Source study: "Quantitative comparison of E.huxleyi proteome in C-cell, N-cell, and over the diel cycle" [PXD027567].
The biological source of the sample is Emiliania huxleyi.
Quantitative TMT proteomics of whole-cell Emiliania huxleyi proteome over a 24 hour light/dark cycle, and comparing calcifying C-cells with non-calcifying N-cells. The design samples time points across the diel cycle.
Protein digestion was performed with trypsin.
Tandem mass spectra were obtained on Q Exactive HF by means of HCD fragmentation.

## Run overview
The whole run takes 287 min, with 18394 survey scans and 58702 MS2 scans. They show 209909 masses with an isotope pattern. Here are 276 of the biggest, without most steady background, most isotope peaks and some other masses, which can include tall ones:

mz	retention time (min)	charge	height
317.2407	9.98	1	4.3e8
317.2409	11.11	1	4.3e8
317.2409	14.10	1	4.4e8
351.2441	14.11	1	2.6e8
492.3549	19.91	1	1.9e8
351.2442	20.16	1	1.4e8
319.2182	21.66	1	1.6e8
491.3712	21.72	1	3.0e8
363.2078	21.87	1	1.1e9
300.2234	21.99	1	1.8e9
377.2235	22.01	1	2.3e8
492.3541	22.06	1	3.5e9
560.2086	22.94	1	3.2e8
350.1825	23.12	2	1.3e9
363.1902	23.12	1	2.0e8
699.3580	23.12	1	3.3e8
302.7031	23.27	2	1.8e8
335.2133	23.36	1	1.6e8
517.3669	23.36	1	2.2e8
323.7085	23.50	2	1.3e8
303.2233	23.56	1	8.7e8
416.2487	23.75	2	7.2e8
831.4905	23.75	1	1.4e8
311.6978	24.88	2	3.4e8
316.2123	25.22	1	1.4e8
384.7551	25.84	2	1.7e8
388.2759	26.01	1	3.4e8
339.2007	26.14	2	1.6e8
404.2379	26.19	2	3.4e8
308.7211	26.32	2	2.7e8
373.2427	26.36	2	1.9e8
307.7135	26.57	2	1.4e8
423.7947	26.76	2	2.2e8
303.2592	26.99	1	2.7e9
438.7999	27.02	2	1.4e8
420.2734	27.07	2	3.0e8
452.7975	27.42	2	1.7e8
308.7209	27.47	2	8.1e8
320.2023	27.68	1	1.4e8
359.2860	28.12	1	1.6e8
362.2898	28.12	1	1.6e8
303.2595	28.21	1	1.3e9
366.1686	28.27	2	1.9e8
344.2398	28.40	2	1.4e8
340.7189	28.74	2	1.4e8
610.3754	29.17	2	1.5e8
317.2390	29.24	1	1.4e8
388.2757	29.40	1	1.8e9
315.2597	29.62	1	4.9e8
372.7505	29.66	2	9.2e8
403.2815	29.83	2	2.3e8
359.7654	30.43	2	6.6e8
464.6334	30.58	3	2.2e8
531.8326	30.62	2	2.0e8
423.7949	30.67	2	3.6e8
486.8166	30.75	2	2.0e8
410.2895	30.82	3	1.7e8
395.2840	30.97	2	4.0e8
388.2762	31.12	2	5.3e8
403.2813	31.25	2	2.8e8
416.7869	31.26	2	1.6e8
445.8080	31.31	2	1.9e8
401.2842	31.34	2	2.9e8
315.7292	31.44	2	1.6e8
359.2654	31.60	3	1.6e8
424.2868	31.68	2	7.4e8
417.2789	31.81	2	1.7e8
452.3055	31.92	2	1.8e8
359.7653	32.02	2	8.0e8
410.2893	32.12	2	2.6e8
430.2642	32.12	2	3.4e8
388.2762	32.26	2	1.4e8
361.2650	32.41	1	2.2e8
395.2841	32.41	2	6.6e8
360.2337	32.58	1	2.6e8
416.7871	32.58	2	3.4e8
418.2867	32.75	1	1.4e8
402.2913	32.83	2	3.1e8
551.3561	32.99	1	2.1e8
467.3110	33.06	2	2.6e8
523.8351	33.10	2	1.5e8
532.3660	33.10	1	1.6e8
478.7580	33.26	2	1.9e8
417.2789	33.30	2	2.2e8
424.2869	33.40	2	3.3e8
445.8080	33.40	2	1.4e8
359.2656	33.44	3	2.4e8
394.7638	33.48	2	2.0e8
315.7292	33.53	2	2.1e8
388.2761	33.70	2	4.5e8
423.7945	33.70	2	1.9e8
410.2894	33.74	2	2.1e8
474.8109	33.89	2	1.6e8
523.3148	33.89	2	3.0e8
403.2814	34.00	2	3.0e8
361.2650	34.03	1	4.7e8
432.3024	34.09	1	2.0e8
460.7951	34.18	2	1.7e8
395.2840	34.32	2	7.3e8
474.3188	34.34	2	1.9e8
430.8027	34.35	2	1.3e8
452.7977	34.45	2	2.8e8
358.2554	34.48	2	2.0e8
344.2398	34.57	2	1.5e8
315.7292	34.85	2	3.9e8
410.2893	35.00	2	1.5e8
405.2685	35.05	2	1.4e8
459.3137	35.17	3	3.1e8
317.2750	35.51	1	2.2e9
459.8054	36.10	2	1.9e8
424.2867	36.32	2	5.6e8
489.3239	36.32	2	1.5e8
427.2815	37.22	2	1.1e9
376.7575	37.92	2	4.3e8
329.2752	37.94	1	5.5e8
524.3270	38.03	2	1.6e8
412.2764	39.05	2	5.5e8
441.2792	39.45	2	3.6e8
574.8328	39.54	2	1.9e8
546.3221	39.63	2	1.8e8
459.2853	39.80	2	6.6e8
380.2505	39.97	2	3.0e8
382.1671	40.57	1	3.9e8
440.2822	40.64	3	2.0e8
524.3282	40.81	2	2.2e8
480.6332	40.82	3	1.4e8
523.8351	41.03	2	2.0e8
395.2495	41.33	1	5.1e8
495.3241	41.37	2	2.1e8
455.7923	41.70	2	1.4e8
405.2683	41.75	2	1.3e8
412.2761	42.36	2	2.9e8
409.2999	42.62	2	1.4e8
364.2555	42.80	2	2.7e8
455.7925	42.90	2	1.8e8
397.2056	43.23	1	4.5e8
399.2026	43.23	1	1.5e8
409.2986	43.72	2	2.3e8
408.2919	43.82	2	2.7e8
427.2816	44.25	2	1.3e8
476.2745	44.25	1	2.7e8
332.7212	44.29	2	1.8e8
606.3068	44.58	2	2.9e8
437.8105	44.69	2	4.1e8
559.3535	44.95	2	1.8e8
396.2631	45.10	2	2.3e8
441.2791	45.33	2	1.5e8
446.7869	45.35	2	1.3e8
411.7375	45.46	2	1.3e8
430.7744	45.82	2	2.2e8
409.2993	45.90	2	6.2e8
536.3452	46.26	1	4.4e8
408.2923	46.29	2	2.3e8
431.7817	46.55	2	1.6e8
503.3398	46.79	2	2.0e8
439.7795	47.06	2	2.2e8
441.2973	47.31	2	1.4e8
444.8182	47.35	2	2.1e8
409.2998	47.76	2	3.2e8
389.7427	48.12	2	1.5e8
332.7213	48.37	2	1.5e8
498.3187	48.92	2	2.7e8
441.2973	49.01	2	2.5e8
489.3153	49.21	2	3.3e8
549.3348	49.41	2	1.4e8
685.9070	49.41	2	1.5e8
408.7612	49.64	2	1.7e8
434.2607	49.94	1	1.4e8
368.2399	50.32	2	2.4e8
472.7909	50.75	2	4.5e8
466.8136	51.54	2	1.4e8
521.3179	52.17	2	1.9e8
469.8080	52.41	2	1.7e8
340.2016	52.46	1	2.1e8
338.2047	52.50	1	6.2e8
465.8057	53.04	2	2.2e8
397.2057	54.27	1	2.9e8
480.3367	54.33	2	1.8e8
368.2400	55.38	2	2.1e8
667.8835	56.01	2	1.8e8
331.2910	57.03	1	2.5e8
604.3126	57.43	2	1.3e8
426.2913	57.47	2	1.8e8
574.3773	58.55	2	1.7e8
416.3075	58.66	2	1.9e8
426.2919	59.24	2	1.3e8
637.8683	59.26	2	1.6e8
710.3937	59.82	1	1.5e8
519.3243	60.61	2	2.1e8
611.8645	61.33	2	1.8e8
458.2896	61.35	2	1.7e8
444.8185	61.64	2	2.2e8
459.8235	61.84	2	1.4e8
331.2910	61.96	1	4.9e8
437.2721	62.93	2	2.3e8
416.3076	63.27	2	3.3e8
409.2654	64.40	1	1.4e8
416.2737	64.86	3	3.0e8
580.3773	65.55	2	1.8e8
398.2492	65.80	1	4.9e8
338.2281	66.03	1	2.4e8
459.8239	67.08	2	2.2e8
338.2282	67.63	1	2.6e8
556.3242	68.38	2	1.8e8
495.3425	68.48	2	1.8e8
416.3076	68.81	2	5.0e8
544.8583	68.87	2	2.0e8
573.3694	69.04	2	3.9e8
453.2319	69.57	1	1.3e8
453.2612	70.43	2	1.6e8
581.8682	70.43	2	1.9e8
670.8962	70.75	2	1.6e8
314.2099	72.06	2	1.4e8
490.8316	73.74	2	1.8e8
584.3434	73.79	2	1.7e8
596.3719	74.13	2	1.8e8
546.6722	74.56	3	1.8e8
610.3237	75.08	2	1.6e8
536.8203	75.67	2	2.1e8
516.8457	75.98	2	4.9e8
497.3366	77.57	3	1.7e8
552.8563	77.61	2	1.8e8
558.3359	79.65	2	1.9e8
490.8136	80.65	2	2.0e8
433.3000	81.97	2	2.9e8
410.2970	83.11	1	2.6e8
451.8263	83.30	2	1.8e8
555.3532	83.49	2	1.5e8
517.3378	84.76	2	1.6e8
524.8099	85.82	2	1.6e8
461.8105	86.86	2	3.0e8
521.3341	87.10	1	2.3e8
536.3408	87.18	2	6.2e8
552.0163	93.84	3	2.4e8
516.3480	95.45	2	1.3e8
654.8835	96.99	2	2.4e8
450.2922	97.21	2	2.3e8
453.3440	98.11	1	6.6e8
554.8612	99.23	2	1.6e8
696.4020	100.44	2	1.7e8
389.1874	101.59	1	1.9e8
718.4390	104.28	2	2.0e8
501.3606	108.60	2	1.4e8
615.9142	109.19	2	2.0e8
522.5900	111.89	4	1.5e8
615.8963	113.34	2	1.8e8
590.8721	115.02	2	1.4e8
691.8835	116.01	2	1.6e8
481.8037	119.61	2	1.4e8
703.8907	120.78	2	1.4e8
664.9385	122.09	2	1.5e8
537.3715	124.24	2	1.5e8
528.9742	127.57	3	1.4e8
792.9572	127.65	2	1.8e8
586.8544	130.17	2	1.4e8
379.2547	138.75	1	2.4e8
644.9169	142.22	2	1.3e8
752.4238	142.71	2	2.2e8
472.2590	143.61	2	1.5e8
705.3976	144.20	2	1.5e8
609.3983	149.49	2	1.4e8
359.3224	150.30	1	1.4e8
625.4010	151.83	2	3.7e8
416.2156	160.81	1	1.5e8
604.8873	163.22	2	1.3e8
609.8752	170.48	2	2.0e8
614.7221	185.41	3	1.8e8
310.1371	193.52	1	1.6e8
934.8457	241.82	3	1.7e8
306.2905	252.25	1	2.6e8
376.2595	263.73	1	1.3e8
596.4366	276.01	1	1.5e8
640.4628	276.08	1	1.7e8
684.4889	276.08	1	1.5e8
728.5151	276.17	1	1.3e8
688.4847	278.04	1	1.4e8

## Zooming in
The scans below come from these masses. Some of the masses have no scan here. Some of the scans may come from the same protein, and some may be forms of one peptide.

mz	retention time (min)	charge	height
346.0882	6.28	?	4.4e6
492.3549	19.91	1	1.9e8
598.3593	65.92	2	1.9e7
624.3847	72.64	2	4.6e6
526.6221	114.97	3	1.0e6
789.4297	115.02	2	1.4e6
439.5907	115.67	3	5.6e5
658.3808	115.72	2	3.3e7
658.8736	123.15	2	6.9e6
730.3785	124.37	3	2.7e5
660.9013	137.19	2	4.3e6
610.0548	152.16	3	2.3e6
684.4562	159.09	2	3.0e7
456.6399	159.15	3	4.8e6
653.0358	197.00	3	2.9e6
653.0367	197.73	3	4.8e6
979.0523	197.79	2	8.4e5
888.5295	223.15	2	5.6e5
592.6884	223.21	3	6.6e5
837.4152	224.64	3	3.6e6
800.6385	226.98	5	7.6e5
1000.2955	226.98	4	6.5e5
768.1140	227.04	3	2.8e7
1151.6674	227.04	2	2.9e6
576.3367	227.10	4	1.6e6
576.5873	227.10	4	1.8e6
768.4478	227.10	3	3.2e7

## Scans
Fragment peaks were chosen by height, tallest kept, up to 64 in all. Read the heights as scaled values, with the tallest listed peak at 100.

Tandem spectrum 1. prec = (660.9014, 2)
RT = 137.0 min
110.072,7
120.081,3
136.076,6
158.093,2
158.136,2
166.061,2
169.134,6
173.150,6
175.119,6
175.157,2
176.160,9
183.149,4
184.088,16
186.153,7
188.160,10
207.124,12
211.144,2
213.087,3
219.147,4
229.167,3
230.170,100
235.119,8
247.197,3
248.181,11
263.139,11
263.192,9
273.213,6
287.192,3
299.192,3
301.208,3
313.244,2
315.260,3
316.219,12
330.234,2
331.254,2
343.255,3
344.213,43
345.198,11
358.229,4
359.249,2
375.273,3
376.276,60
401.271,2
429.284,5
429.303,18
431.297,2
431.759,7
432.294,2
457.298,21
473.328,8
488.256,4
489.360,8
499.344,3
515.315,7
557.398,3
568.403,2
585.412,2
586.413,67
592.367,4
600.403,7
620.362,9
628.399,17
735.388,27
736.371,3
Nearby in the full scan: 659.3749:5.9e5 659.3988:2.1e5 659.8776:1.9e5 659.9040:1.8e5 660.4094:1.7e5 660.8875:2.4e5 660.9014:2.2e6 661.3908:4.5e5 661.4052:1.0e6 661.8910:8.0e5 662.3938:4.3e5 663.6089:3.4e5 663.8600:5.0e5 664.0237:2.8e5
Peak labels:
* 230.170 = whole tag
* 586.413 = y(3)
* 376.276 = y(1)
* 344.213 = b(1)
* 735.388 = b(4)
* 457.298 = b(2)
* 429.303 = a(2)
* 316.219 = a(1)
* 620.362 = b(3)
* 489.360 = y(2)
* 136.076 = imm(Y)
* 592.367 = a(3)
* 183.149 = int. PL-CO
* 213.087 = int. DP
* 359.249 = y(1)-NH3
* 211.144 = int. PL
* 568.403 = y(3)-H2O
Shortlist:
- [TMT6plex]-NLYDPLK[TMT6plex] 0.98
From: Light harvesting protein (Lhcf18, R1CV07)

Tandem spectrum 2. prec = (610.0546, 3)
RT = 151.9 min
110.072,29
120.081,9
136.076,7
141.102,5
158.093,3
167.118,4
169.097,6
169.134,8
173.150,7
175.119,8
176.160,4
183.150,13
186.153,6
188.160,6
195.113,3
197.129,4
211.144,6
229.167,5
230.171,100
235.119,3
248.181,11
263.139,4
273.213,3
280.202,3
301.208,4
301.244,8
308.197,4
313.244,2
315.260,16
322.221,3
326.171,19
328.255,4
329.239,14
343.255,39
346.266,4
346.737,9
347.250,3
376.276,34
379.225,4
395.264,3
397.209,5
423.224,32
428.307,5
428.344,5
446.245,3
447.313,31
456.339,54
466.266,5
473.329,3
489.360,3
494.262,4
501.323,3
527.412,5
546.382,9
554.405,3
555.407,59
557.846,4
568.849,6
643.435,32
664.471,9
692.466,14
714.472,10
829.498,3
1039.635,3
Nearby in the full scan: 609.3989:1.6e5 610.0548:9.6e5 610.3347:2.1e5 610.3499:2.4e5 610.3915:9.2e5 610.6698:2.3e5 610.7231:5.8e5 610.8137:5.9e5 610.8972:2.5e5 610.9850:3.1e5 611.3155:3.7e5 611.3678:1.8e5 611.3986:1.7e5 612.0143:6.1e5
Peak labels:
* 230.171 = whole tag
* 555.407 = b(3)
* 456.339 = b(2)
* 343.255 = b(1)
* 376.276 = y(1)
* 643.435 = y(4)
* 423.224 = int. PPLD
* 447.313 = y(2)
* 110.072 = imm(H)
* 326.171 = int. PLD
* 315.260 = a(1)
* 692.466 = b(4)
* 183.150 = int. PL-CO
* 714.472 = y(5)
* 664.471 = a(4)
* 546.382 = y(3)
* 346.737 = b(4)^2
* 169.134 = int. PV-CO
* 211.144 = int. PL
* 169.097 = int. AP
* 568.849 = y(9)^2
* 397.209 = int. PLDA
* 428.344 = a(2)
* 527.412 = a(3)
* 141.102 = int. AP-CO
* 494.262 = int. PPLDA
* 308.197 = int. PPL
* 167.118 = int. PP-CO
* 557.846 = b(8)^2
* 197.129 = int. PV
* 195.113 = int. PP
* 235.119 = int. HP
* 829.498 = y(6)
* 395.264 = b(5)^2
* 322.221 = y(4)^2
* 1039.635 = y(8)
Shortlist:
- [TMT6plex]-IIVHPPLDAPVAK[TMT6plex] 0.99
From: Phospholipid/glycerol acyltransferase domain-containing protein (EMIHUDRAFT_450766, R1E6C8)

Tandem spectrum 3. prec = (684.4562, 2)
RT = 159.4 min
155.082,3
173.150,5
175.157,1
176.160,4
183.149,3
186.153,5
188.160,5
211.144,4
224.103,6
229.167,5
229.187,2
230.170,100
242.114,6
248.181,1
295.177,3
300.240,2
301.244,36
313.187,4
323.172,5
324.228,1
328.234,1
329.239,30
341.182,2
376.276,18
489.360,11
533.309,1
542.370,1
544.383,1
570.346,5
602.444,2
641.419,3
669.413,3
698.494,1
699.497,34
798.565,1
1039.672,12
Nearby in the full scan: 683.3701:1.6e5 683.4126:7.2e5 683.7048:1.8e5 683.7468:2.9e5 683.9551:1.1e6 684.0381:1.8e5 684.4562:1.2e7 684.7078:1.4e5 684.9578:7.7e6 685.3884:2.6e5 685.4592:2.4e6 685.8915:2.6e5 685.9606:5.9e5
Peak labels:
* 230.170 = whole tag
* 301.244 = a(1)
* 699.497 = y(4)
* 329.239 = b(1)
* 376.276 = y(1)
* 1039.672 = y(8)
* 489.360 = y(2)
* 224.103 = int. PGS-H2O
* 242.114 = int. PGS
* 570.346 = b(4)
* 211.144 = int. PL
* 155.082 = int. PG
* 183.149 = int. PL-CO
* 641.419 = a(5)
* 669.413 = b(5)
* 341.182 = int. PGSV
* 602.444 = y(3)
* 324.228 = int. PLL
* 798.565 = y(5)
Shortlist:
- [TMT6plex]-VPGSVPLLK[TMT6plex] 0.99
From: Light harvesting protein (Lhcf18, R1CV07)

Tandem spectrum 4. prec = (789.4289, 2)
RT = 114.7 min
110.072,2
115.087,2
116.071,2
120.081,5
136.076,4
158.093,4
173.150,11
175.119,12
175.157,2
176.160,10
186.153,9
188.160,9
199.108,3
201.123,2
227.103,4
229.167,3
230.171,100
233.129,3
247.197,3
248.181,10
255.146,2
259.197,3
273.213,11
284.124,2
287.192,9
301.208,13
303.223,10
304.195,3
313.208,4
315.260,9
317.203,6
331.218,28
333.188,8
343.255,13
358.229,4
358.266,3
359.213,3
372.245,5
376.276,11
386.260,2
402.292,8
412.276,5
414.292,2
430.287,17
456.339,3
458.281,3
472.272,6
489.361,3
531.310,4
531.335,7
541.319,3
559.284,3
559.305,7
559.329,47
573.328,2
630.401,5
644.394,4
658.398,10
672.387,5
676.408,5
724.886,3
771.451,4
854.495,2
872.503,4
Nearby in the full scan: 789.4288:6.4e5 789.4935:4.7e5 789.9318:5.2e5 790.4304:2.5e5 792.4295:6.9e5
Peak labels:
* 230.171 = whole tag
* 301.208 = b(1)
* 175.119 = y(1)
* 273.213 = a(1)
* 333.188 = y(3)
* 559.305 = b(4)
* 472.272 = b(3)
* 672.387 = b(5)
* 120.081 = imm(F)
* 358.229 = b(2)
* 872.503 = b(7)
* 158.093 = y(1)-NH3
* 771.451 = b(6)
* 644.394 = a(5)
* 531.310 = a(4)
* 559.284 = y(5)
* 854.495 = b(7)-H2O
Shortlist:
- [TMT6plex]-AGNSLVTFPEGTR 0.99
From: Phospholipid/glycerol acyltransferase domain-containing protein (EMIHUDRAFT_450766, R1E6C8)

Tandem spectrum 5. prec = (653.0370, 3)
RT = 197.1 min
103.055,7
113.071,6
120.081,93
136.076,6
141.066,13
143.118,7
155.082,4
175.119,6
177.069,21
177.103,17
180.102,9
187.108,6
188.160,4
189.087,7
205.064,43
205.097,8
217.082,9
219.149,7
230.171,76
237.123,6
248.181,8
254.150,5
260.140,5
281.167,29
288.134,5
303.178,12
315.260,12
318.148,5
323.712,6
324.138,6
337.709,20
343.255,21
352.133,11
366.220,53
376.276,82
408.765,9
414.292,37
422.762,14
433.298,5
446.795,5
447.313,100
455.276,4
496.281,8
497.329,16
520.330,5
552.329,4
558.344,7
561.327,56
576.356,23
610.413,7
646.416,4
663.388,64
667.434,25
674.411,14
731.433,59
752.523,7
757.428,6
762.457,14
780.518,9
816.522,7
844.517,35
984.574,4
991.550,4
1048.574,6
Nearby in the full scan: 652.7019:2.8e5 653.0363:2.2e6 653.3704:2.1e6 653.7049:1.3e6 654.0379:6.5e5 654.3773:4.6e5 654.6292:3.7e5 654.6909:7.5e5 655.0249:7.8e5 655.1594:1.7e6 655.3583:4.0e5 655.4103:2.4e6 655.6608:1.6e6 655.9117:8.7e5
Peak labels:
* 447.313 = y(2)
* 120.081 = imm(F)
* 376.276 = y(1)
* 230.171 = whole tag
* 663.388 = y(4)
* 731.433 = b(5)
* 561.327 = b(3)
* 205.064 = int. M[Oxidation]G
* 414.292 = b(2)
* 844.517 = b(6)
* 667.434 = b(5)-CH4SO
* 576.356 = y(3)
* 343.255 = b(1)
* 177.069 = int. M[Oxidation]G-CO
* 177.103 = int. GF-CO
* 497.329 = b(3)-CH4SO
* 762.457 = y(5)
* 674.411 = b(4)
* 315.260 = a(1)
* 352.133 = int. M[Oxidation]GF
* 217.082 = int. SE
* 780.518 = b(6)-CH4SO
* 205.097 = int. GF
* 610.413 = b(4)-CH4SO
* 816.522 = a(6)
* 189.087 = int. SE-CO
* 558.344 = y(3)-H2O
* 187.108 = int. VS
* 1048.574 = b(8)
* 318.148 = int. M[Oxidation]LG
* 646.416 = a(4)
* 984.574 = b(8)-CH4SO
* 991.550 = b(7)
Shortlist:
- [TMT6plex]-LAM[Oxidation]LGIM[Oxidation]GFVSEAK[TMT6plex] 0.99
From: Light harvesting protein (Lhcf18, R1CV07)

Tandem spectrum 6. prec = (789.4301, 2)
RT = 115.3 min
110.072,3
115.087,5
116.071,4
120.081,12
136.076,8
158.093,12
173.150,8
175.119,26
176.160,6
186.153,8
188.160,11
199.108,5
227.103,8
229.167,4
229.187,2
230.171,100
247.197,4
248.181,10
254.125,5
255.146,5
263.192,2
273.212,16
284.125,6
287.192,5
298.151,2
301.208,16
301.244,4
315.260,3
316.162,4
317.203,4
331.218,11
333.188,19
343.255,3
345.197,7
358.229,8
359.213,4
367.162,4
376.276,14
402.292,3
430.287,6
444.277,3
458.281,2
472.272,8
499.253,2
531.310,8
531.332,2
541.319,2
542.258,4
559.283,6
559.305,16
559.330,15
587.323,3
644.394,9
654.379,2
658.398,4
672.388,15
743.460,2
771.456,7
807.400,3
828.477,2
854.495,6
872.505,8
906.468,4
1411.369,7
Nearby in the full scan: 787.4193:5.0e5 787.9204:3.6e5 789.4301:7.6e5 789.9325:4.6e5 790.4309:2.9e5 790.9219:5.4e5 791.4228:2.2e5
The same precursor as scan 4. The peaks in common include scan 4's b(3), b(4), b(5), b(6), b(7), y(1), y(3) and y(5).
Peak labels:
* 230.171 = whole tag
* 175.119 = y(1)
* 333.188 = y(3)
* 273.212 = a(1)
* 301.208 = b(1)
* 559.305 = b(4)
* 672.388 = b(5)
* 120.081 = imm(F)
* 158.093 = y(1)-NH3
* 644.394 = a(5)
* 358.229 = b(2)
* 531.310 = a(4)
* 472.272 = b(3)
* 872.505 = b(7)
* 771.456 = b(6)
* 284.125 = int. PEG
* 559.283 = y(5)
* 854.495 = b(7)-H2O
* 906.468 = y(8)
* 542.258 = y(5)-NH3
* 316.162 = y(3)-NH3
* 807.400 = y(7)
* 444.277 = a(3)
* 654.379 = b(5)-H2O
* 743.460 = a(6)
Shortlist:
- [TMT6plex]-AGNSLVTFPEGTR 0.99
From: Phospholipid/glycerol acyltransferase domain-containing protein (EMIHUDRAFT_450766, R1E6C8)

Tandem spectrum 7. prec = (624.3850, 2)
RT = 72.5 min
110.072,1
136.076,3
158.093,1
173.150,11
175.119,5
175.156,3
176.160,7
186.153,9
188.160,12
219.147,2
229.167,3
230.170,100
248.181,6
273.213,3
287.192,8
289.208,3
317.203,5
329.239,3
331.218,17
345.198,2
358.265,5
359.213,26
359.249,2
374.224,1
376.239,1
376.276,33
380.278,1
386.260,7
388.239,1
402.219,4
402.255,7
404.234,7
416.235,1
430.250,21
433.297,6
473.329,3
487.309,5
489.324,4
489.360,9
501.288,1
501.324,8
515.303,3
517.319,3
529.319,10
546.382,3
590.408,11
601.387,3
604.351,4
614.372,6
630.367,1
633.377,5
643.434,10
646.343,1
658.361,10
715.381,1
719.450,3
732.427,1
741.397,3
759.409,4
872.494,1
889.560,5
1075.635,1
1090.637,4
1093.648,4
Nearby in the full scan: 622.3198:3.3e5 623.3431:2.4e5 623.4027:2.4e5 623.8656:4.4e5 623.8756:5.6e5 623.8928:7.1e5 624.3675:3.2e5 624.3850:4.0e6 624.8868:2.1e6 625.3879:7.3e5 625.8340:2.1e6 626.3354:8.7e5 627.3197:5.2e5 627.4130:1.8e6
Peak labels:
* 230.170 = whole tag
* 376.276 = y(1)
* 359.213 = b(1)
* 430.250 = b(2)
* 331.218 = a(1)
* 590.408 = y(3)
* 529.319 = b(3)
* 658.361 = b(4)
* 489.360 = y(2)
* 501.324 = a(3)
* 402.255 = a(2)
* 358.265 = y(1)-H2O
* 889.560 = y(6)
* 759.409 = b(5)
* 719.450 = y(4)
* 741.397 = b(5)-H2O
* 359.249 = y(1)-NH3
* 630.367 = a(4)
* 872.494 = b(6)
Shortlist:
- [TMT6plex]-EAVETLK[TMT6plex] 0.99
From: Phospholipid/glycerol acyltransferase domain-containing protein (EMIHUDRAFT_450766, R1E6C8)

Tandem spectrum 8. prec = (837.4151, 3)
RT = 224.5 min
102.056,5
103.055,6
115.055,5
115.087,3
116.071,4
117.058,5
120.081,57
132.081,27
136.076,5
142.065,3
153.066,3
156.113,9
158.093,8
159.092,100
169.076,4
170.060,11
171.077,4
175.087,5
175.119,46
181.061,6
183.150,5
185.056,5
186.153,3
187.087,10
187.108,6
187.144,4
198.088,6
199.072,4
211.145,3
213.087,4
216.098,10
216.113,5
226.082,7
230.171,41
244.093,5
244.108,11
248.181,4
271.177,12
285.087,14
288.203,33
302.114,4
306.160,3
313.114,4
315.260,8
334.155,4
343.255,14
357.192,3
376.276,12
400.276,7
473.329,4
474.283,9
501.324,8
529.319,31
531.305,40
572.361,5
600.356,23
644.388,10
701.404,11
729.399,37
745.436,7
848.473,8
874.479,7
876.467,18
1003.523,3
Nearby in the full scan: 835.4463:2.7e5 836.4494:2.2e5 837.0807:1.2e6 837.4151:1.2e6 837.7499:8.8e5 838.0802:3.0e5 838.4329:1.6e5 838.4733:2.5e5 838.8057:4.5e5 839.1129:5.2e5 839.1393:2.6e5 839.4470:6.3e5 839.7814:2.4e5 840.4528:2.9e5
Peak labels:
* 159.092 = imm(W)
* 120.081 = imm(F)
* 175.119 = y(1)
* 230.171 = whole tag
* 531.305 = y(4)
* 729.399 = b(5)
* 288.203 = y(2)
* 529.319 = b(3)
* 600.356 = b(4)
* 876.467 = b(6)
* 343.255 = b(1)
* 271.177 = y(2)-NH3
* 701.404 = a(5)
* 244.108 = int. GW
* 644.388 = y(5)
* 216.098 = int. NT
* 474.283 = y(3)
* 501.324 = a(3)
* 158.093 = y(1)-NH3
* 315.260 = a(1)
* 848.473 = a(6)
* 874.479 = y(7)
* 400.276 = b(2)
* 745.436 = y(6)
* 226.082 = int. NE-H2O
* 198.088 = int. NT-H2O
* 572.361 = a(4)
* 216.113 = int. GW-CO
* 102.056 = imm(E)
* 244.093 = int. NE
* 334.155 = int. FW
* 302.114 = int. WD
* 357.192 = int. IGW
* 1003.523 = y(8)
* 306.160 = int. FW-CO
Shortlist:
- [TMT6plex]-LGEAEFWDNTNEETIGWLR isolated at M+1 0.99
From: Light harvesting protein (Lhcf18, R1CV07)

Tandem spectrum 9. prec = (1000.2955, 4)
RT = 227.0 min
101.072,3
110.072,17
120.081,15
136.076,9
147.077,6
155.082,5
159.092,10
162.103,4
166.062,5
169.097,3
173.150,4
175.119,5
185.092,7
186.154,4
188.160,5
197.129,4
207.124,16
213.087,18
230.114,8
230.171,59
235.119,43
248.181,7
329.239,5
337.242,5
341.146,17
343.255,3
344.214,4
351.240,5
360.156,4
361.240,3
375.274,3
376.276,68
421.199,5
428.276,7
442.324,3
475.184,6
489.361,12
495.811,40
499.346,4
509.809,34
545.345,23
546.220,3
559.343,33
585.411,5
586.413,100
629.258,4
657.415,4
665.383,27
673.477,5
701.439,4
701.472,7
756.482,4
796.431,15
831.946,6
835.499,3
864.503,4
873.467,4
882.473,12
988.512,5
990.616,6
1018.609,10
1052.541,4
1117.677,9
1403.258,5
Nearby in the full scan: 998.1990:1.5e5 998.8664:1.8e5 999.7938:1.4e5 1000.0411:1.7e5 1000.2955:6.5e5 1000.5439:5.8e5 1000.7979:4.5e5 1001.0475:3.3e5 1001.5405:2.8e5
Peak labels:
* 586.413 = y(3)
* 376.276 = y(1)
* 230.171 = whole tag
* 235.119 = int. PH
* 509.809 = b(6)^2
* 559.343 = b(7)^2
* 665.383 = b(9)^2
* 213.087 = int. PD
* 341.146 = int. PDQ
* 110.072 = imm(H)
* 207.124 = int. PH-CO
* 796.431 = b(11)^2
* 120.081 = imm(F)
* 882.473 = b(13)^2
* 489.361 = y(2)
* 1018.609 = b(6)
* 159.092 = imm(W)
* 136.076 = imm(Y)
* 1117.677 = b(7)
* 428.276 = b(5)^2
* 185.092 = int. PD-CO
* 701.472 = b(3)
* 475.184 = int. PDFD
* 831.946 = b(12)^2
* 990.616 = a(6)
* 421.199 = int. PHW
* 351.240 = b(3)^2
* 673.477 = a(3)
* 155.082 = int. PG
* 988.512 = b(15)^2
* 864.503 = y(5)
* 360.156 = int. PDF
* 701.439 = y(4)
* 197.129 = int. VP
* 873.467 = b(13)-H2O^2
* 1052.541 = b(16)^2
* 344.214 = b(2)
* 546.220 = int. PDFDA
* 101.072 = imm(Q)
Shortlist:
- [TMT6plex]-GGK[TMT6plex]PGYVPDFDATPDQLPHWVGLNLYDPLK[TMT6plex] isolated at M+1 0.98
From: Light harvesting protein (Lhcf18, R1CV07)

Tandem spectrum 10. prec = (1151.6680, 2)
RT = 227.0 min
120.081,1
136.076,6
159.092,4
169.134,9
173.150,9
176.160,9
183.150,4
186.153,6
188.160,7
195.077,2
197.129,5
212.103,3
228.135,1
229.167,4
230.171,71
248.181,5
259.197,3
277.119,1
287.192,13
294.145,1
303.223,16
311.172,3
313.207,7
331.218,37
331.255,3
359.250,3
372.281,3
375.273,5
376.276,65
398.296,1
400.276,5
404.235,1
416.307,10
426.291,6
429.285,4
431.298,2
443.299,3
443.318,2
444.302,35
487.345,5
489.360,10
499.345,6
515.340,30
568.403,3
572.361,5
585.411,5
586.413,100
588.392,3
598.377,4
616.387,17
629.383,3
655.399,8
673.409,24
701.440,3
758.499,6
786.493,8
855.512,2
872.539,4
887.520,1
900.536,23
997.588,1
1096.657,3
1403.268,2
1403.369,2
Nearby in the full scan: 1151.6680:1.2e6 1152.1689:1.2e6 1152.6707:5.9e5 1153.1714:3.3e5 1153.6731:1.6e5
Peak labels:
* 586.413 = y(3)
* 230.171 = whole tag
* 376.276 = y(1)
* 331.218 = b(1)
* 444.302 = b(2)
* 515.340 = b(3)
* 673.409 = b(5)
* 900.536 = b(7)
* 616.387 = b(4)
* 303.223 = a(1)
* 416.307 = a(2)
* 489.360 = y(2)
* 169.134 = int. PV-CO
* 786.493 = b(6)
* 655.399 = b(5)-H2O
* 136.076 = imm(Y)
* 426.291 = b(2)-H2O
* 758.499 = a(6)
* 197.129 = int. PV
* 487.345 = a(3)
* 598.377 = b(4)-H2O
* 872.539 = a(7)
* 159.092 = imm(W)
* 701.440 = y(4)
* 588.392 = a(4)
* 1096.657 = b(9)
* 359.250 = y(1)-NH3
* 212.103 = int. NP
* 568.403 = y(3)-H2O
* 311.172 = int. NPV
* 228.135 = int. LN
* 997.588 = b(8)
* 887.520 = y(5)
Shortlist:
- [TMT6plex]-TLATGLNPVVGYWDPLK[TMT6plex] 0.99
From: Light harvesting protein (Lhcf18, R1CV07)

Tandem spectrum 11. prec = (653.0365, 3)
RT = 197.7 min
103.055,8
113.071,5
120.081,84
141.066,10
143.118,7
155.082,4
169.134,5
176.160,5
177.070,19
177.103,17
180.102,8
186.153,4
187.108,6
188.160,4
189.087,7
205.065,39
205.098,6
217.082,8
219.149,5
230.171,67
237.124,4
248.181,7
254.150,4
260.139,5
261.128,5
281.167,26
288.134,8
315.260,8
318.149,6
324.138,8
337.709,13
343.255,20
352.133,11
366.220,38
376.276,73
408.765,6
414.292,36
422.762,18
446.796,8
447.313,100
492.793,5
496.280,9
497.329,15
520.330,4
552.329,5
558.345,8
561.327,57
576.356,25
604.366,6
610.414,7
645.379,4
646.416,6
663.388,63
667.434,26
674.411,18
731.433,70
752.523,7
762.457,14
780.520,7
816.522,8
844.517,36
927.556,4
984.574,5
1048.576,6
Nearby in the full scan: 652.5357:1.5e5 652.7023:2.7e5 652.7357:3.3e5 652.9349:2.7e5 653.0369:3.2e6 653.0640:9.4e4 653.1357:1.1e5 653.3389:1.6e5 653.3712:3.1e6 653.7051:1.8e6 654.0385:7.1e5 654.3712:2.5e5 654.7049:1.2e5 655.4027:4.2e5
The same precursor as scan 5. Recurring here: that scan's b(5), b(6), b(8), y(1), y(2), y(3), y(4) and y(5).
Peak labels:
* 447.313 = y(2)
* 120.081 = imm(F)
* 376.276 = y(1)
* 731.433 = b(5)
* 230.171 = whole tag
* 663.388 = y(4)
* 561.327 = b(3)
* 205.065 = int. M[Oxidation]G
* 414.292 = b(2)
* 844.517 = b(6)
* 667.434 = b(5)-CH4SO
* 576.356 = y(3)
* 343.255 = b(1)
* 177.070 = int. M[Oxidation]G-CO
* 674.411 = b(4)
* 177.103 = int. GF-CO
* 497.329 = b(3)-CH4SO
* 762.457 = y(5)
* 352.133 = int. M[Oxidation]GF
* 315.260 = a(1)
* 816.522 = a(6)
* 558.345 = y(3)-H2O
* 217.082 = int. SE
* 610.414 = b(4)-CH4SO
* 780.520 = b(6)-CH4SO
* 189.087 = int. SE-CO
* 1048.576 = b(8)
* 205.098 = int. GF
* 318.149 = int. M[Oxidation]LG
* 187.108 = int. VS
* 646.416 = a(4)
* 261.128 = int. M[Oxidation]L
* 984.574 = b(8)-CH4SO
* 927.556 = b(7)-CH4SO
* 645.379 = y(4)-H2O
Shortlist:
- [TMT6plex]-LAM[Oxidation]LGIM[Oxidation]GFVSEAK[TMT6plex] 0.99
From: Light harvesting protein (Lhcf18, R1CV07)

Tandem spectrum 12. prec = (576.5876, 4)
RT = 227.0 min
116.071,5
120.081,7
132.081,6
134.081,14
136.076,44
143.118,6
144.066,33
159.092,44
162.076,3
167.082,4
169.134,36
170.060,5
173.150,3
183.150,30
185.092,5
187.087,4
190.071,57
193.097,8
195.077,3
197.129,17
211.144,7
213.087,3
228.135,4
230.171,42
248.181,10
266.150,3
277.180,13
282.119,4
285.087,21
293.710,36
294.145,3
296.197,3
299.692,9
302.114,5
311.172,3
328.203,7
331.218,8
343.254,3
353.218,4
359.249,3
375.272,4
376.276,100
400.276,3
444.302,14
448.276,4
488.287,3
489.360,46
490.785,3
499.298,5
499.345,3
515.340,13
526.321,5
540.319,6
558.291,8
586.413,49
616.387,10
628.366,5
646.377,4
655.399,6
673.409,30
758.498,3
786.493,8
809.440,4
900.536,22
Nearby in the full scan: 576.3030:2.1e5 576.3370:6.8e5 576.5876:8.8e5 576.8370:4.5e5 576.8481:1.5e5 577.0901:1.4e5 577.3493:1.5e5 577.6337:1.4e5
Peak labels:
* 376.276 = y(1)
* 586.413 = y(3)
* 489.360 = y(2)
* 136.076 = imm(Y)
* 159.092 = imm(W)
* 230.171 = whole tag
* 169.134 = int. PV-CO
* 293.710 = y(3)^2
* 183.150 = int. PL-CO
* 673.409 = b(5)
* 900.536 = b(7)
* 197.129 = int. PV
* 444.302 = b(2)
* 515.340 = b(3)
* 616.387 = b(4)
* 331.218 = b(1)
* 786.493 = b(6)
* 211.144 = int. PL
* 655.399 = b(5)-H2O
* 302.114 = int. WD
* 185.092 = int. DP-CO
* 228.135 = int. LN
* 353.218 = int. PVVG
* 213.087 = int. DP
* 311.172 = int. NPV
* 296.197 = int. PVV
* 758.498 = a(6)
* 359.249 = y(1)-NH3
Shortlist:
- [TMT6plex]-TLATGLNPVVGYWDPLK[TMT6plex] isolated at M+1 0.99
From: Light harvesting protein (Lhcf18, R1CV07)

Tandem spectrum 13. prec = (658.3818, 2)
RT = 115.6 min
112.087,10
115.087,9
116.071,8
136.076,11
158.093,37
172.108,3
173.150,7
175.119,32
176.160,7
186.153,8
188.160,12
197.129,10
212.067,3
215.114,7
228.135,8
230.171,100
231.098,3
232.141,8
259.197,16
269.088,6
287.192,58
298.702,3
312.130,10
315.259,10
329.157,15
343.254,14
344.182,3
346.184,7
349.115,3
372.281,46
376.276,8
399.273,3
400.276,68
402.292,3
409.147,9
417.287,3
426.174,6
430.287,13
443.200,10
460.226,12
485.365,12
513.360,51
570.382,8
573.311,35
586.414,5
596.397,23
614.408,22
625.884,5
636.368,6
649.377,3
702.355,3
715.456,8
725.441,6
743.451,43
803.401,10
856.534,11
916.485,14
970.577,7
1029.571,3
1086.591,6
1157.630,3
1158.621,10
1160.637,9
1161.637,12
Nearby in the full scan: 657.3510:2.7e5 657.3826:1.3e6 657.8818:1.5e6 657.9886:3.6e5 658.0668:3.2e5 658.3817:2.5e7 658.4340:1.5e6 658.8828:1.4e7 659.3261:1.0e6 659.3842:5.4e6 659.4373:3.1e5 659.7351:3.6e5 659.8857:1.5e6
Peak labels:
* 230.171 = whole tag
* 400.276 = b(2)
* 287.192 = b(1)
* 513.360 = b(3)
* 372.281 = a(2)
* 743.451 = b(5)
* 158.093 = y(1)-NH3
* 573.311 = y(5)
* 175.119 = y(1)
* 596.397 = b(4)-H2O
* 614.408 = b(4)
* 259.197 = a(1)
* 329.157 = y(3)-NH3
* 916.485 = y(8)
* 485.365 = a(3)
* 460.226 = y(4)
* 856.534 = b(6)
* 803.401 = y(7)
* 112.087 = imm(R-NH3)
* 443.200 = y(4)-NH3
* 228.135 = int. LN
* 715.456 = a(5)
* 232.141 = y(2)
* 970.577 = b(7)
* 215.114 = y(2)-NH3
* 346.184 = y(3)
* 725.441 = b(5)-H2O
* 586.414 = a(4)
* 649.377 = precursor-H2O^2
* 231.098 = int. TE
* 1029.571 = y(9)
* 344.182 = int. LTE
* 702.355 = y(6)
Shortlist:
- [TMT6plex]-GLLTELNNGR 0.99
From: Light harvesting protein (Lhcf18, R1CV07)

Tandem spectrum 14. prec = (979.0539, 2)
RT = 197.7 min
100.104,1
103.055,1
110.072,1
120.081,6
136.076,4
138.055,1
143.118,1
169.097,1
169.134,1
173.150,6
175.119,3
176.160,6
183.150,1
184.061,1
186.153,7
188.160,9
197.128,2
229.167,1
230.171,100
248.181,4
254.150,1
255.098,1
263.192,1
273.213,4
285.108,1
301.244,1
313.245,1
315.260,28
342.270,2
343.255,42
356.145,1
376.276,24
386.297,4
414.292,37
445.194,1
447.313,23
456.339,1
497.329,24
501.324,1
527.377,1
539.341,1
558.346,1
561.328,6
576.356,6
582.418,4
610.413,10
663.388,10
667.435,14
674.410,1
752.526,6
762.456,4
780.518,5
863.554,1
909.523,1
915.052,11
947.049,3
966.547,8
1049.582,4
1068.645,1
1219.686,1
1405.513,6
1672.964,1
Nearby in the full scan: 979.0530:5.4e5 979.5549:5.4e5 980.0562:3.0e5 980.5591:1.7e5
The same neutral mass as scan 5, at another charge. Recurring here: that scan's b(2), b(3), b(4), y(1), y(2), y(3), y(4) and y(5).
Peak labels:
* 230.171 = whole tag
* 343.255 = b(1)
* 414.292 = b(2)
* 315.260 = a(1)
* 376.276 = y(1)
* 497.329 = b(3)-CH4SO
* 447.313 = y(2)
* 667.435 = b(5)-CH4SO
* 663.388 = y(4)
* 610.413 = b(4)-CH4SO
* 966.547 = y(7)
* 120.081 = imm(F)
* 561.328 = b(3)
* 576.356 = y(3)
* 780.518 = b(6)-CH4SO
* 1049.582 = y(8)-CH4SO
* 762.456 = y(5)
* 386.297 = a(2)
* 947.049 = precursor-CH4SO^2
* 674.410 = b(4)
* 558.346 = y(3)-H2O
* 1219.686 = y(10)-CH4SO
* 909.523 = y(6)
Shortlist:
- [TMT6plex]-LAM[Oxidation]LGIM[Oxidation]GFVSEAK[TMT6plex] 0.99
From: Light harvesting protein (Lhcf18, R1CV07)

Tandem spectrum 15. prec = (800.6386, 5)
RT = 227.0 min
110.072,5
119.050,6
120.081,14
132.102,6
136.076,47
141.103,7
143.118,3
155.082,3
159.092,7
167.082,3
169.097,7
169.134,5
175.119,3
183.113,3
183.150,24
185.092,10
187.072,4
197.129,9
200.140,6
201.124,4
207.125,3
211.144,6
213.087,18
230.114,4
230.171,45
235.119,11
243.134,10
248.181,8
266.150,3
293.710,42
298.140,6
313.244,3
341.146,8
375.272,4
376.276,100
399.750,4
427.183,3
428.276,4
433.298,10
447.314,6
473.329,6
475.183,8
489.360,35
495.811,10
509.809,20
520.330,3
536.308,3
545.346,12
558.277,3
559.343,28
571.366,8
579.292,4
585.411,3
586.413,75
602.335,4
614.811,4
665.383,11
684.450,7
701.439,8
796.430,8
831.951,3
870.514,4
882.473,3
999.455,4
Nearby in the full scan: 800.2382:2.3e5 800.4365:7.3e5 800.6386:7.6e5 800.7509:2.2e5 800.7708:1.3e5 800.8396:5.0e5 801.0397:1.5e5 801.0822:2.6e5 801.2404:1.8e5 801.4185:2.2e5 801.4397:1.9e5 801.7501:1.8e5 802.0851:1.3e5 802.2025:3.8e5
Peak labels:
* 376.276 = y(1)
* 586.413 = y(3)
* 136.076 = imm(Y)
* 230.171 = whole tag
* 293.710 = y(3)^2
* 489.360 = y(2)
* 559.343 = b(7)^2
* 183.150 = int. LP-CO
* 509.809 = b(6)^2
* 213.087 = int. PD
* 120.081 = imm(F)
* 665.383 = b(9)^2
* 235.119 = int. PH
* 185.092 = int. PD-CO
* 197.129 = int. VP
* 796.430 = b(11)^2
* 701.439 = y(4)
* 475.183 = int. PDFD
* 341.146 = int. PDQ
* 159.092 = imm(W)
* 684.450 = b(3)-NH3
* 211.144 = int. LP
* 110.072 = imm(H)
* 169.134 = int. VP-CO
* 187.072 = int. DA
* 428.276 = b(5)^2
* 831.951 = b(12)^2
* 155.082 = int. PG
* 882.473 = b(13)^2
* 207.125 = int. PH-CO
Shortlist:
- [TMT6plex]-GGK[TMT6plex]PGYVPDFDATPDQLPHWVGLNLYDPLK[TMT6plex] isolated at M+2 0.90
From: Light harvesting protein (Lhcf18, R1CV07)

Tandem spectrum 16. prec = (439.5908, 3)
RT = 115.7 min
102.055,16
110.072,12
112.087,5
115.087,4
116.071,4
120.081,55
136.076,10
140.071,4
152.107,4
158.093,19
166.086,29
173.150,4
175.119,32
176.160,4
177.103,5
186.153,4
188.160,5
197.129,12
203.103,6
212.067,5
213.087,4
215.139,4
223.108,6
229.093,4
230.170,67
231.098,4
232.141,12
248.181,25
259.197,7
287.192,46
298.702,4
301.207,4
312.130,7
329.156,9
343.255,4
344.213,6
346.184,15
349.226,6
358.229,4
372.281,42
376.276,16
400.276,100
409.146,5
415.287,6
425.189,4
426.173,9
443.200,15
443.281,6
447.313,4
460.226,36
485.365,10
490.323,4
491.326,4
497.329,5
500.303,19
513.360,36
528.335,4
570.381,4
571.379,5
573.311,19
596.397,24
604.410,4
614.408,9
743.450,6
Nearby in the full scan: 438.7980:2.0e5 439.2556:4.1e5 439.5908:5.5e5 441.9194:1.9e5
Peak labels:
* 400.276 = b(2)
* 230.170 = whole tag
* 287.192 = b(1)
* 372.281 = a(2)
* 460.226 = y(4)
* 513.360 = b(3)
* 175.119 = y(1)
* 596.397 = b(4)-H2O
* 158.093 = y(1)-NH3
* 573.311 = y(5)
* 102.055 = imm(E)
* 346.184 = y(3)
* 443.200 = y(4)-NH3
* 232.141 = y(2)
* 197.129 = int. LT-H2O
* 485.365 = a(3)
* 614.408 = b(4)
* 329.156 = y(3)-NH3
* 259.197 = a(1)
* 203.103 = int. TE-CO
* 743.450 = b(5)
* 112.087 = imm(R-NH3)
* 213.087 = int. TE-H2O
* 231.098 = int. TE
* 215.139 = int. LT
* 229.093 = int. NN
Shortlist:
- [TMT6plex]-GLLTELNNGR isolated at M+1 0.99
From: Light harvesting protein (Lhcf18, R1CV07)

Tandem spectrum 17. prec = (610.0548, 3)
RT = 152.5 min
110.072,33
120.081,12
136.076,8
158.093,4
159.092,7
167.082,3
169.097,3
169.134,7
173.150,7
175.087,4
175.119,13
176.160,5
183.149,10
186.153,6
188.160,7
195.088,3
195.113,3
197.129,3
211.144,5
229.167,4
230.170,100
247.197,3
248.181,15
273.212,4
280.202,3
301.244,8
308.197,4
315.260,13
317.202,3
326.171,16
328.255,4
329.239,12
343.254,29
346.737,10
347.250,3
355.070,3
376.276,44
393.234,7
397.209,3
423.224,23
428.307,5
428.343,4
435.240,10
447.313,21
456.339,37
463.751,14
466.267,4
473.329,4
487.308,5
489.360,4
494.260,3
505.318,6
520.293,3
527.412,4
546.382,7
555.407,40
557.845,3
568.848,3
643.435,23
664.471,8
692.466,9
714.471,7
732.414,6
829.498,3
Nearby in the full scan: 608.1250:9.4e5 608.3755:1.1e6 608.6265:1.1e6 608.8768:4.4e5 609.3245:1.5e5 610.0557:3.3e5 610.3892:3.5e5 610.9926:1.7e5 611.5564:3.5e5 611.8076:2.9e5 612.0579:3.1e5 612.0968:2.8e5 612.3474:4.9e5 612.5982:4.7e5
Same precursor as scan 2. Recurring here: that scan's b(8)^2, y(1), y(2), y(3), y(4), y(5), y(6) and y(9)^2.
Peak labels:
* 230.170 = whole tag
* 376.276 = y(1)
* 555.407 = b(3)
* 456.339 = b(2)
* 110.072 = imm(H)
* 343.254 = b(1)
* 423.224 = int. PPLD
* 643.435 = y(4)
* 447.313 = y(2)
* 326.171 = int. PLD
* 315.260 = a(1)
* 183.149 = int. PL-CO
* 346.737 = b(4)^2
* 692.466 = b(4)
* 664.471 = a(4)
* 546.382 = y(3)
* 714.471 = y(5)
* 169.134 = int. PV-CO
* 211.144 = int. PL
* 527.412 = a(3)
* 428.343 = a(2)
* 308.197 = int. PPL
* 568.848 = y(9)^2
* 397.209 = int. PLDA
* 494.260 = int. PPLDA
* 197.129 = int. PV
* 557.845 = b(8)^2
* 829.498 = y(6)
* 169.097 = int. AP
* 195.113 = int. PP
Shortlist:
- [TMT6plex]-IIVHPPLDAPVAK[TMT6plex] 0.99
From: Phospholipid/glycerol acyltransferase domain-containing protein (EMIHUDRAFT_450766, R1E6C8)

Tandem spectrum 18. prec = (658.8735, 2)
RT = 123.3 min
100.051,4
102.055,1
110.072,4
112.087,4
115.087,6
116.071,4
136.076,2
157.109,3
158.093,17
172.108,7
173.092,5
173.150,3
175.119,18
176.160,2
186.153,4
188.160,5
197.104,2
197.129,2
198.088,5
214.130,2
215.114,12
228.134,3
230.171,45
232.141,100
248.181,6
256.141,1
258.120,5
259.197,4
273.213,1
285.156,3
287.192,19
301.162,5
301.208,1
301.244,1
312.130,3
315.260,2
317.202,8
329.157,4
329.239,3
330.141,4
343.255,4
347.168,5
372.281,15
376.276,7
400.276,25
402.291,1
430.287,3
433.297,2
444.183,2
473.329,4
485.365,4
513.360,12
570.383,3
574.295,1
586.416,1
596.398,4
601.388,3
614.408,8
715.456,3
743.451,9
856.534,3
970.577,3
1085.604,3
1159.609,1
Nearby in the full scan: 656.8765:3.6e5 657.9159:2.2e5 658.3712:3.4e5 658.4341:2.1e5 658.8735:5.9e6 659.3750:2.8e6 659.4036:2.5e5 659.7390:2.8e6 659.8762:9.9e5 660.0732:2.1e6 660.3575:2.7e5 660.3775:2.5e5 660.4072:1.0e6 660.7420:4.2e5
Compared with scan 13, the neutral mass is about 0.98 Da heavier. Shared peaks include that scan's b(2), b(3), b(4), b(5), b(6), b(7), y(1) and y(2). Moved by the same mass: that scan's y(3) to 347.168, y(5) to 574.295.
Peak labels:
* 232.141 = y(2)
* 230.171 = whole tag
* 400.276 = b(2)
* 287.192 = b(1)
* 175.119 = y(1)
* 158.093 = y(1)-NH3
* 372.281 = a(2)
* 215.114 = y(2)-NH3
* 513.360 = b(3)
* 743.451 = b(5)
* 614.408 = b(4)
* 347.168 = y(3)
* 329.157 = y(3)-H2O
* 112.087 = imm(R-NH3)
* 596.398 = b(4)-H2O
* 485.365 = a(3)
* 330.141 = y(3)-NH3
* 259.197 = a(1)
* 715.456 = a(5)
* 1085.604 = b(8)
* 157.109 = y(1)-H2O
* 970.577 = b(7)
* 856.534 = b(6)
* 228.134 = int. LN
* 444.183 = y(4)-NH3
* 214.130 = y(2)-H2O
* 574.295 = y(5)
* 102.055 = imm(E)
* 586.416 = a(4)
Shortlist:
- [TMT6plex]-GLLTELNN[Deamidated]GR 0.99
From: Light harvesting protein (Lhcf18, R1CV07)

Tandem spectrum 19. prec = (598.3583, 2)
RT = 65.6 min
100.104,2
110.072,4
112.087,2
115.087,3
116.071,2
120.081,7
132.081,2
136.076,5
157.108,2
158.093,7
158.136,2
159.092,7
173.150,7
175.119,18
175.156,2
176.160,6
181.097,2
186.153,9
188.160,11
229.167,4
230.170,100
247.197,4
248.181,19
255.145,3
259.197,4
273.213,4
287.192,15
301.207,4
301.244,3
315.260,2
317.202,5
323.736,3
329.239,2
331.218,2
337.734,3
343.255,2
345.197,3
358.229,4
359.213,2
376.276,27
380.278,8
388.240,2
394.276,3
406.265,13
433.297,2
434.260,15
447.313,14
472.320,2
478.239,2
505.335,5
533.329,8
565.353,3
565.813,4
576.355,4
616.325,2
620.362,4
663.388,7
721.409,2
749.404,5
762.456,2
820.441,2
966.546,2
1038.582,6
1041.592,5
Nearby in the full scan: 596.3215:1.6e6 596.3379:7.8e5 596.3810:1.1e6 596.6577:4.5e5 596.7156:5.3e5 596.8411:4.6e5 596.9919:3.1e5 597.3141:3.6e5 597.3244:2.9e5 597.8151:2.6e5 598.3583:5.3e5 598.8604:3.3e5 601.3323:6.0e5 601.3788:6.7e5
Relative to scan 11, this peptide measures about 761.39 Da lighter. Recurring here: scan 11's y(1), y(2), y(3), y(4) and y(5). Moved by the same mass: scan 11's b(8) to 287.192 (b(1) here).
Peak labels:
* 230.170 = whole tag
* 376.276 = y(1)
* 434.260 = b(2)
* 287.192 = b(1)
* 447.313 = y(2)
* 406.265 = a(2)
* 533.329 = b(3)
* 120.081 = imm(F)
* 663.388 = y(4)
* 749.404 = b(5)
* 505.335 = a(3)
* 259.197 = a(1)
* 620.362 = b(4)
* 576.355 = y(3)
* 721.409 = a(5)
* 820.441 = b(6)
* 762.456 = y(5)
Shortlist:
- [TMT6plex]-GFVSEAK[TMT6plex] 0.99
From: Light harvesting protein (Lhcf18, R1CV07)

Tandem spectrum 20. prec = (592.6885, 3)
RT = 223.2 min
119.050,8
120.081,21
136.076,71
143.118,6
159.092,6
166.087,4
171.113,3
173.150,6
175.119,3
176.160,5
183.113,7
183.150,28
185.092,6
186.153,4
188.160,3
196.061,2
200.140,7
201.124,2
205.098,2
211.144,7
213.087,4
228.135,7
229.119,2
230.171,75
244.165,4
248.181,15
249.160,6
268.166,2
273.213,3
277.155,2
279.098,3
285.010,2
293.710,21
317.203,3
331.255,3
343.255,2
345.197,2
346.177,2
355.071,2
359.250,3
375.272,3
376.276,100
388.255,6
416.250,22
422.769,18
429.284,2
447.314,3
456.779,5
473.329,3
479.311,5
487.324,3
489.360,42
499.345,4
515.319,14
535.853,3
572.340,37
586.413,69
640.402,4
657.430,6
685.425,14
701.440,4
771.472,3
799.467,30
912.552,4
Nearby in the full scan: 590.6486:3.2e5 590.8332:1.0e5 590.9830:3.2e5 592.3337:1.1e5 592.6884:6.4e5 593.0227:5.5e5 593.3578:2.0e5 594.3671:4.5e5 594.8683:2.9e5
Compared with scan 1, the neutral mass is about 455.26 Da heavier. Recurring here: that scan's y(1), y(2) and y(3). Moved by the same mass: that scan's b(1) to 799.467 (b(5) here), b(2) to 912.552 (b(6) here).
Peak labels:
* 376.276 = y(1)
* 230.171 = whole tag
* 136.076 = imm(Y)
* 586.413 = y(3)
* 489.360 = y(2)
* 572.340 = b(3)
* 799.467 = b(5)
* 183.150 = int. PL-CO
* 416.250 = b(1)
* 293.710 = y(3)^2
* 515.319 = b(2)
* 685.425 = b(4)
* 200.140 = int. LN-CO
* 228.135 = int. LN
* 211.144 = int. PL
* 143.118 = int. GL-CO
* 249.160 = int. LY-CO
* 657.430 = a(4)
* 185.092 = int. DP-CO
* 388.255 = a(1)
* 159.092 = imm(W)
* 912.552 = b(6)
* 701.440 = y(4)
* 213.087 = int. DP
* 771.472 = a(5)
* 279.098 = int. YD
* 359.250 = y(1)-NH3
* 171.113 = int. GL
* 487.324 = a(2)
* 277.155 = int. LY
Shortlist:
- [TMT6plex]-WVGLNLYDPLK[TMT6plex] 0.99
From: Light harvesting protein (Lhcf18, R1CV07)

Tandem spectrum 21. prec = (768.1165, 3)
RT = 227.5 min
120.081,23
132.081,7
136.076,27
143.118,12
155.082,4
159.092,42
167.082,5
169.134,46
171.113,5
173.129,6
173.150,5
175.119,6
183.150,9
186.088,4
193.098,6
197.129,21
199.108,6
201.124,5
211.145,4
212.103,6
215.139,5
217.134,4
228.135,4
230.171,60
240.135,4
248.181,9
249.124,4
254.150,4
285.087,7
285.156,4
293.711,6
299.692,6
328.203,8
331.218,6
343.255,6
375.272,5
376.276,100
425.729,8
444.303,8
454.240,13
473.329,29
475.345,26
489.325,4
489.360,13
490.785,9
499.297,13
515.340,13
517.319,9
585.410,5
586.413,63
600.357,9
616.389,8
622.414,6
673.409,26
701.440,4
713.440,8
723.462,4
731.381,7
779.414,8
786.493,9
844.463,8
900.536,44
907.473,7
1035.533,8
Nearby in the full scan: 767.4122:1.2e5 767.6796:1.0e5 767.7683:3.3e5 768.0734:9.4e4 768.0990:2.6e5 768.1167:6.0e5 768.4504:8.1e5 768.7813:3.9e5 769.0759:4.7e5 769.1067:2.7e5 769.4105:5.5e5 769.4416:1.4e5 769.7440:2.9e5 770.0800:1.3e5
Same neutral mass as scan 10, at another charge. The peaks in common include that scan's b(4), b(5), b(6), b(7), y(1), y(2), y(3) and y(4).
Peak labels:
* 376.276 = y(1)
* 586.413 = y(3)
* 230.171 = whole tag
* 169.134 = int. PV-CO
* 900.536 = b(7)
* 159.092 = imm(W)
* 136.076 = imm(Y)
* 673.409 = b(5)
* 197.129 = int. PV
* 515.340 = b(3)
* 489.360 = y(2)
* 143.118 = int. GL-CO
* 786.493 = b(6)
* 183.150 = int. PL-CO
* 444.303 = b(2)
* 616.389 = b(4)
* 293.711 = y(3)^2
* 212.103 = int. NP
* 331.218 = b(1)
* 171.113 = int. GL
* 701.440 = y(4)
* 285.156 = int. GLN
* 211.145 = int. PL
* 228.135 = int. LN
Shortlist:
- [TMT6plex]-TLATGLNPVVGYWDPLK[TMT6plex] 0.99
From: Light harvesting protein (Lhcf18, R1CV07)

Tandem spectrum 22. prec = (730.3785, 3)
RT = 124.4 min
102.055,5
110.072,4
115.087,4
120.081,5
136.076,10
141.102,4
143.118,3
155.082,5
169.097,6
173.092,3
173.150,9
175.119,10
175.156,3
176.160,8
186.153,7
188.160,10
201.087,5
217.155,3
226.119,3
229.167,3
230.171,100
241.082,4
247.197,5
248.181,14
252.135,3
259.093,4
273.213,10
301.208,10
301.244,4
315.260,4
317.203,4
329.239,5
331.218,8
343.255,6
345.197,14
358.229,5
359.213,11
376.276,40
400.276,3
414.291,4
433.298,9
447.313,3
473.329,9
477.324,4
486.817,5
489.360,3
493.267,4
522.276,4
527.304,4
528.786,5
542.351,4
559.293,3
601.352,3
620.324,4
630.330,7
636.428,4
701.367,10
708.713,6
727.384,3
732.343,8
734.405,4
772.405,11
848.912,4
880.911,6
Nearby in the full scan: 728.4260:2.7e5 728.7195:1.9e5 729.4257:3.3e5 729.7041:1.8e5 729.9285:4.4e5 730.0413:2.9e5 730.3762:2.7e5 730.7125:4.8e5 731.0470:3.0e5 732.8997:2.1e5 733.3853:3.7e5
Peak labels:
* 230.171 = whole tag
* 359.213 = b(1)
* 175.119 = y(1)
* 331.218 = a(1)
* 102.055 = imm(E)
* 528.786 = b(9)^2
* 493.267 = b(8)^2
Shortlist:
- [TMT6plex]-EREGAAAAAAAAESALQSER isolated at M+1 0.60
- something else 0.40
From: Uncharacterized protein (EHUX00137_LOCUS44658, A0A7S3TWP6), if the peptide is right

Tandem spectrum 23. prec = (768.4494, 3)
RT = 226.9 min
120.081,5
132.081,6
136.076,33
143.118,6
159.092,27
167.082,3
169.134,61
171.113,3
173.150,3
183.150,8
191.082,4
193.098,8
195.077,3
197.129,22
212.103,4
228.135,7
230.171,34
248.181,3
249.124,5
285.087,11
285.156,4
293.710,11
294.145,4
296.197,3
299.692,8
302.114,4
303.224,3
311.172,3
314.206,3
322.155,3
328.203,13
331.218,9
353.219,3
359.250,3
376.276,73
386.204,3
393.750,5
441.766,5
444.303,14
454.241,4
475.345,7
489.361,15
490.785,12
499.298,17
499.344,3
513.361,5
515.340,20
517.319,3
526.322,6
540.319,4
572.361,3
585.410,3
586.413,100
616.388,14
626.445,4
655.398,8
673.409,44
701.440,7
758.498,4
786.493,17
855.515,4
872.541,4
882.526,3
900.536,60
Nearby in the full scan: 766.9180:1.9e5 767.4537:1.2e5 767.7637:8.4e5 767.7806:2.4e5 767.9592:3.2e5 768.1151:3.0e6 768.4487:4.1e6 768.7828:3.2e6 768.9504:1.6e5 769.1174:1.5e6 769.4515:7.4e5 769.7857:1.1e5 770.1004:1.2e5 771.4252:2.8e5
Peak labels:
* 586.413 = y(3)
* 376.276 = y(1)
* 169.134 = int. PV-CO
* 900.536 = b(7)
* 673.409 = b(5)
* 230.171 = whole tag
* 136.076 = imm(Y)
* 159.092 = imm(W)
* 197.129 = int. PV
* 515.340 = b(3)
* 786.493 = b(6)
* 489.361 = y(2)
* 444.303 = b(2)
* 616.388 = b(4)
* 293.710 = y(3)^2
* 331.218 = b(1)
* 655.398 = b(5)-H2O
* 228.135 = int. LN
* 701.440 = y(4)
* 143.118 = int. GL-CO
* 758.498 = a(6)
* 872.541 = a(7)
* 302.114 = int. WD
* 212.103 = int. NP
* 285.156 = int. GLN
* 353.219 = int. PVVG
* 296.197 = int. PVV
* 882.526 = b(7)-H2O
* 386.204 = int. TGLN
* 171.113 = int. GL
* 303.224 = a(1)
* 359.250 = y(1)-NH3
* 311.172 = int. NPV
Shortlist:
- [TMT6plex]-TLATGLNPVVGYWDPLK[TMT6plex] isolated at M+1 0.99
From: Light harvesting protein (Lhcf18, R1CV07)

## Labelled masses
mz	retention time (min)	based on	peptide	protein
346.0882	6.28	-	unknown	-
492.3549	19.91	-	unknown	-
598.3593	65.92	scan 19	[TMT6plex]-GFVSEAK[TMT6plex]	Lhcf18
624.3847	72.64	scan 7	[TMT6plex]-EAVETLK[TMT6plex]	Phospholipid/glycerol acyltransferase domain-containing protein (R1E6C8)
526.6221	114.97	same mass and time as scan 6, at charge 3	[TMT6plex]-AGNSLVTFPEGTR	Phospholipid/glycerol acyltransferase domain-containing protein (R1E6C8)
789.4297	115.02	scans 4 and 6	[TMT6plex]-AGNSLVTFPEGTR	Phospholipid/glycerol acyltransferase domain-containing protein (R1E6C8)
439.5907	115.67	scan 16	[TMT6plex]-GLLTELNNGR isolated at M+1	Lhcf18
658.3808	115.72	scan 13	[TMT6plex]-GLLTELNNGR	Lhcf18
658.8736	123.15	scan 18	[TMT6plex]-GLLTELNN[Deamidated]GR	Lhcf18
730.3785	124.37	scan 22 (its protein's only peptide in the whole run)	[TMT6plex]-EREGAAAAAAAAESALQSER isolated at M+1 (uncertain)	Uncharacterized protein (A0A7S3TWP6), if the peptide is right (rests on one peptide)
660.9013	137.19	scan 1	[TMT6plex]-NLYDPLK[TMT6plex]	Lhcf18
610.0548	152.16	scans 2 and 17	[TMT6plex]-IIVHPPLDAPVAK[TMT6plex]	Phospholipid/glycerol acyltransferase domain-containing protein (R1E6C8)
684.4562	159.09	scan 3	[TMT6plex]-VPGSVPLLK[TMT6plex]	Lhcf18
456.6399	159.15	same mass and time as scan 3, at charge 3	[TMT6plex]-VPGSVPLLK[TMT6plex]	Lhcf18
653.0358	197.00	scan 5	[TMT6plex]-LAM[Oxidation]LGIM[Oxidation]GFVSEAK[TMT6plex]	Lhcf18
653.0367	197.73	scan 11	[TMT6plex]-LAM[Oxidation]LGIM[Oxidation]GFVSEAK[TMT6plex]	Lhcf18
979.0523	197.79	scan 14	[TMT6plex]-LAM[Oxidation]LGIM[Oxidation]GFVSEAK[TMT6plex]	Lhcf18
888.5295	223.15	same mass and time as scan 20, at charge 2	[TMT6plex]-WVGLNLYDPLK[TMT6plex]	Lhcf18
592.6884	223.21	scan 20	[TMT6plex]-WVGLNLYDPLK[TMT6plex]	Lhcf18
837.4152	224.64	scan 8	[TMT6plex]-LGEAEFWDNTNEETIGWLR isolated at M+1	Lhcf18
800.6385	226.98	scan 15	[TMT6plex]-GGK[TMT6plex]PGYVPDFDATPDQLPHWVGLNLYDPLK[TMT6plex] isolated at M+2	Lhcf18
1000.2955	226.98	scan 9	[TMT6plex]-GGK[TMT6plex]PGYVPDFDATPDQLPHWVGLNLYDPLK[TMT6plex] isolated at M+1	Lhcf18
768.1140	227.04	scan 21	[TMT6plex]-TLATGLNPVVGYWDPLK[TMT6plex]	Lhcf18
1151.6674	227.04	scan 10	[TMT6plex]-TLATGLNPVVGYWDPLK[TMT6plex]	Lhcf18
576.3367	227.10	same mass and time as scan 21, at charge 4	[TMT6plex]-TLATGLNPVVGYWDPLK[TMT6plex]	Lhcf18
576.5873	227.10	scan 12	[TMT6plex]-TLATGLNPVVGYWDPLK[TMT6plex] isolated at M+1	Lhcf18
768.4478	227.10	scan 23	[TMT6plex]-TLATGLNPVVGYWDPLK[TMT6plex] isolated at M+1	Lhcf18

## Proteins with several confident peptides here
- Scans 1, 3, 5, 8, 9, 10, 11, 12, 13, 14, 15, 16, 18, 19, 20, 21 and 23: 9 peptides of Light harvesting protein (Lhcf18, R1CV07). These scans cover residues 38-73, 151-180 and 193-225 of its 254 residues.
- Scans 2, 4, 6, 7 and 17: 3 peptides of Phospholipid/glycerol acyltransferase domain-containing protein (EMIHUDRAFT_450766, R1E6C8). These scans cover residues 206-225 and 299-311 of its 337 residues.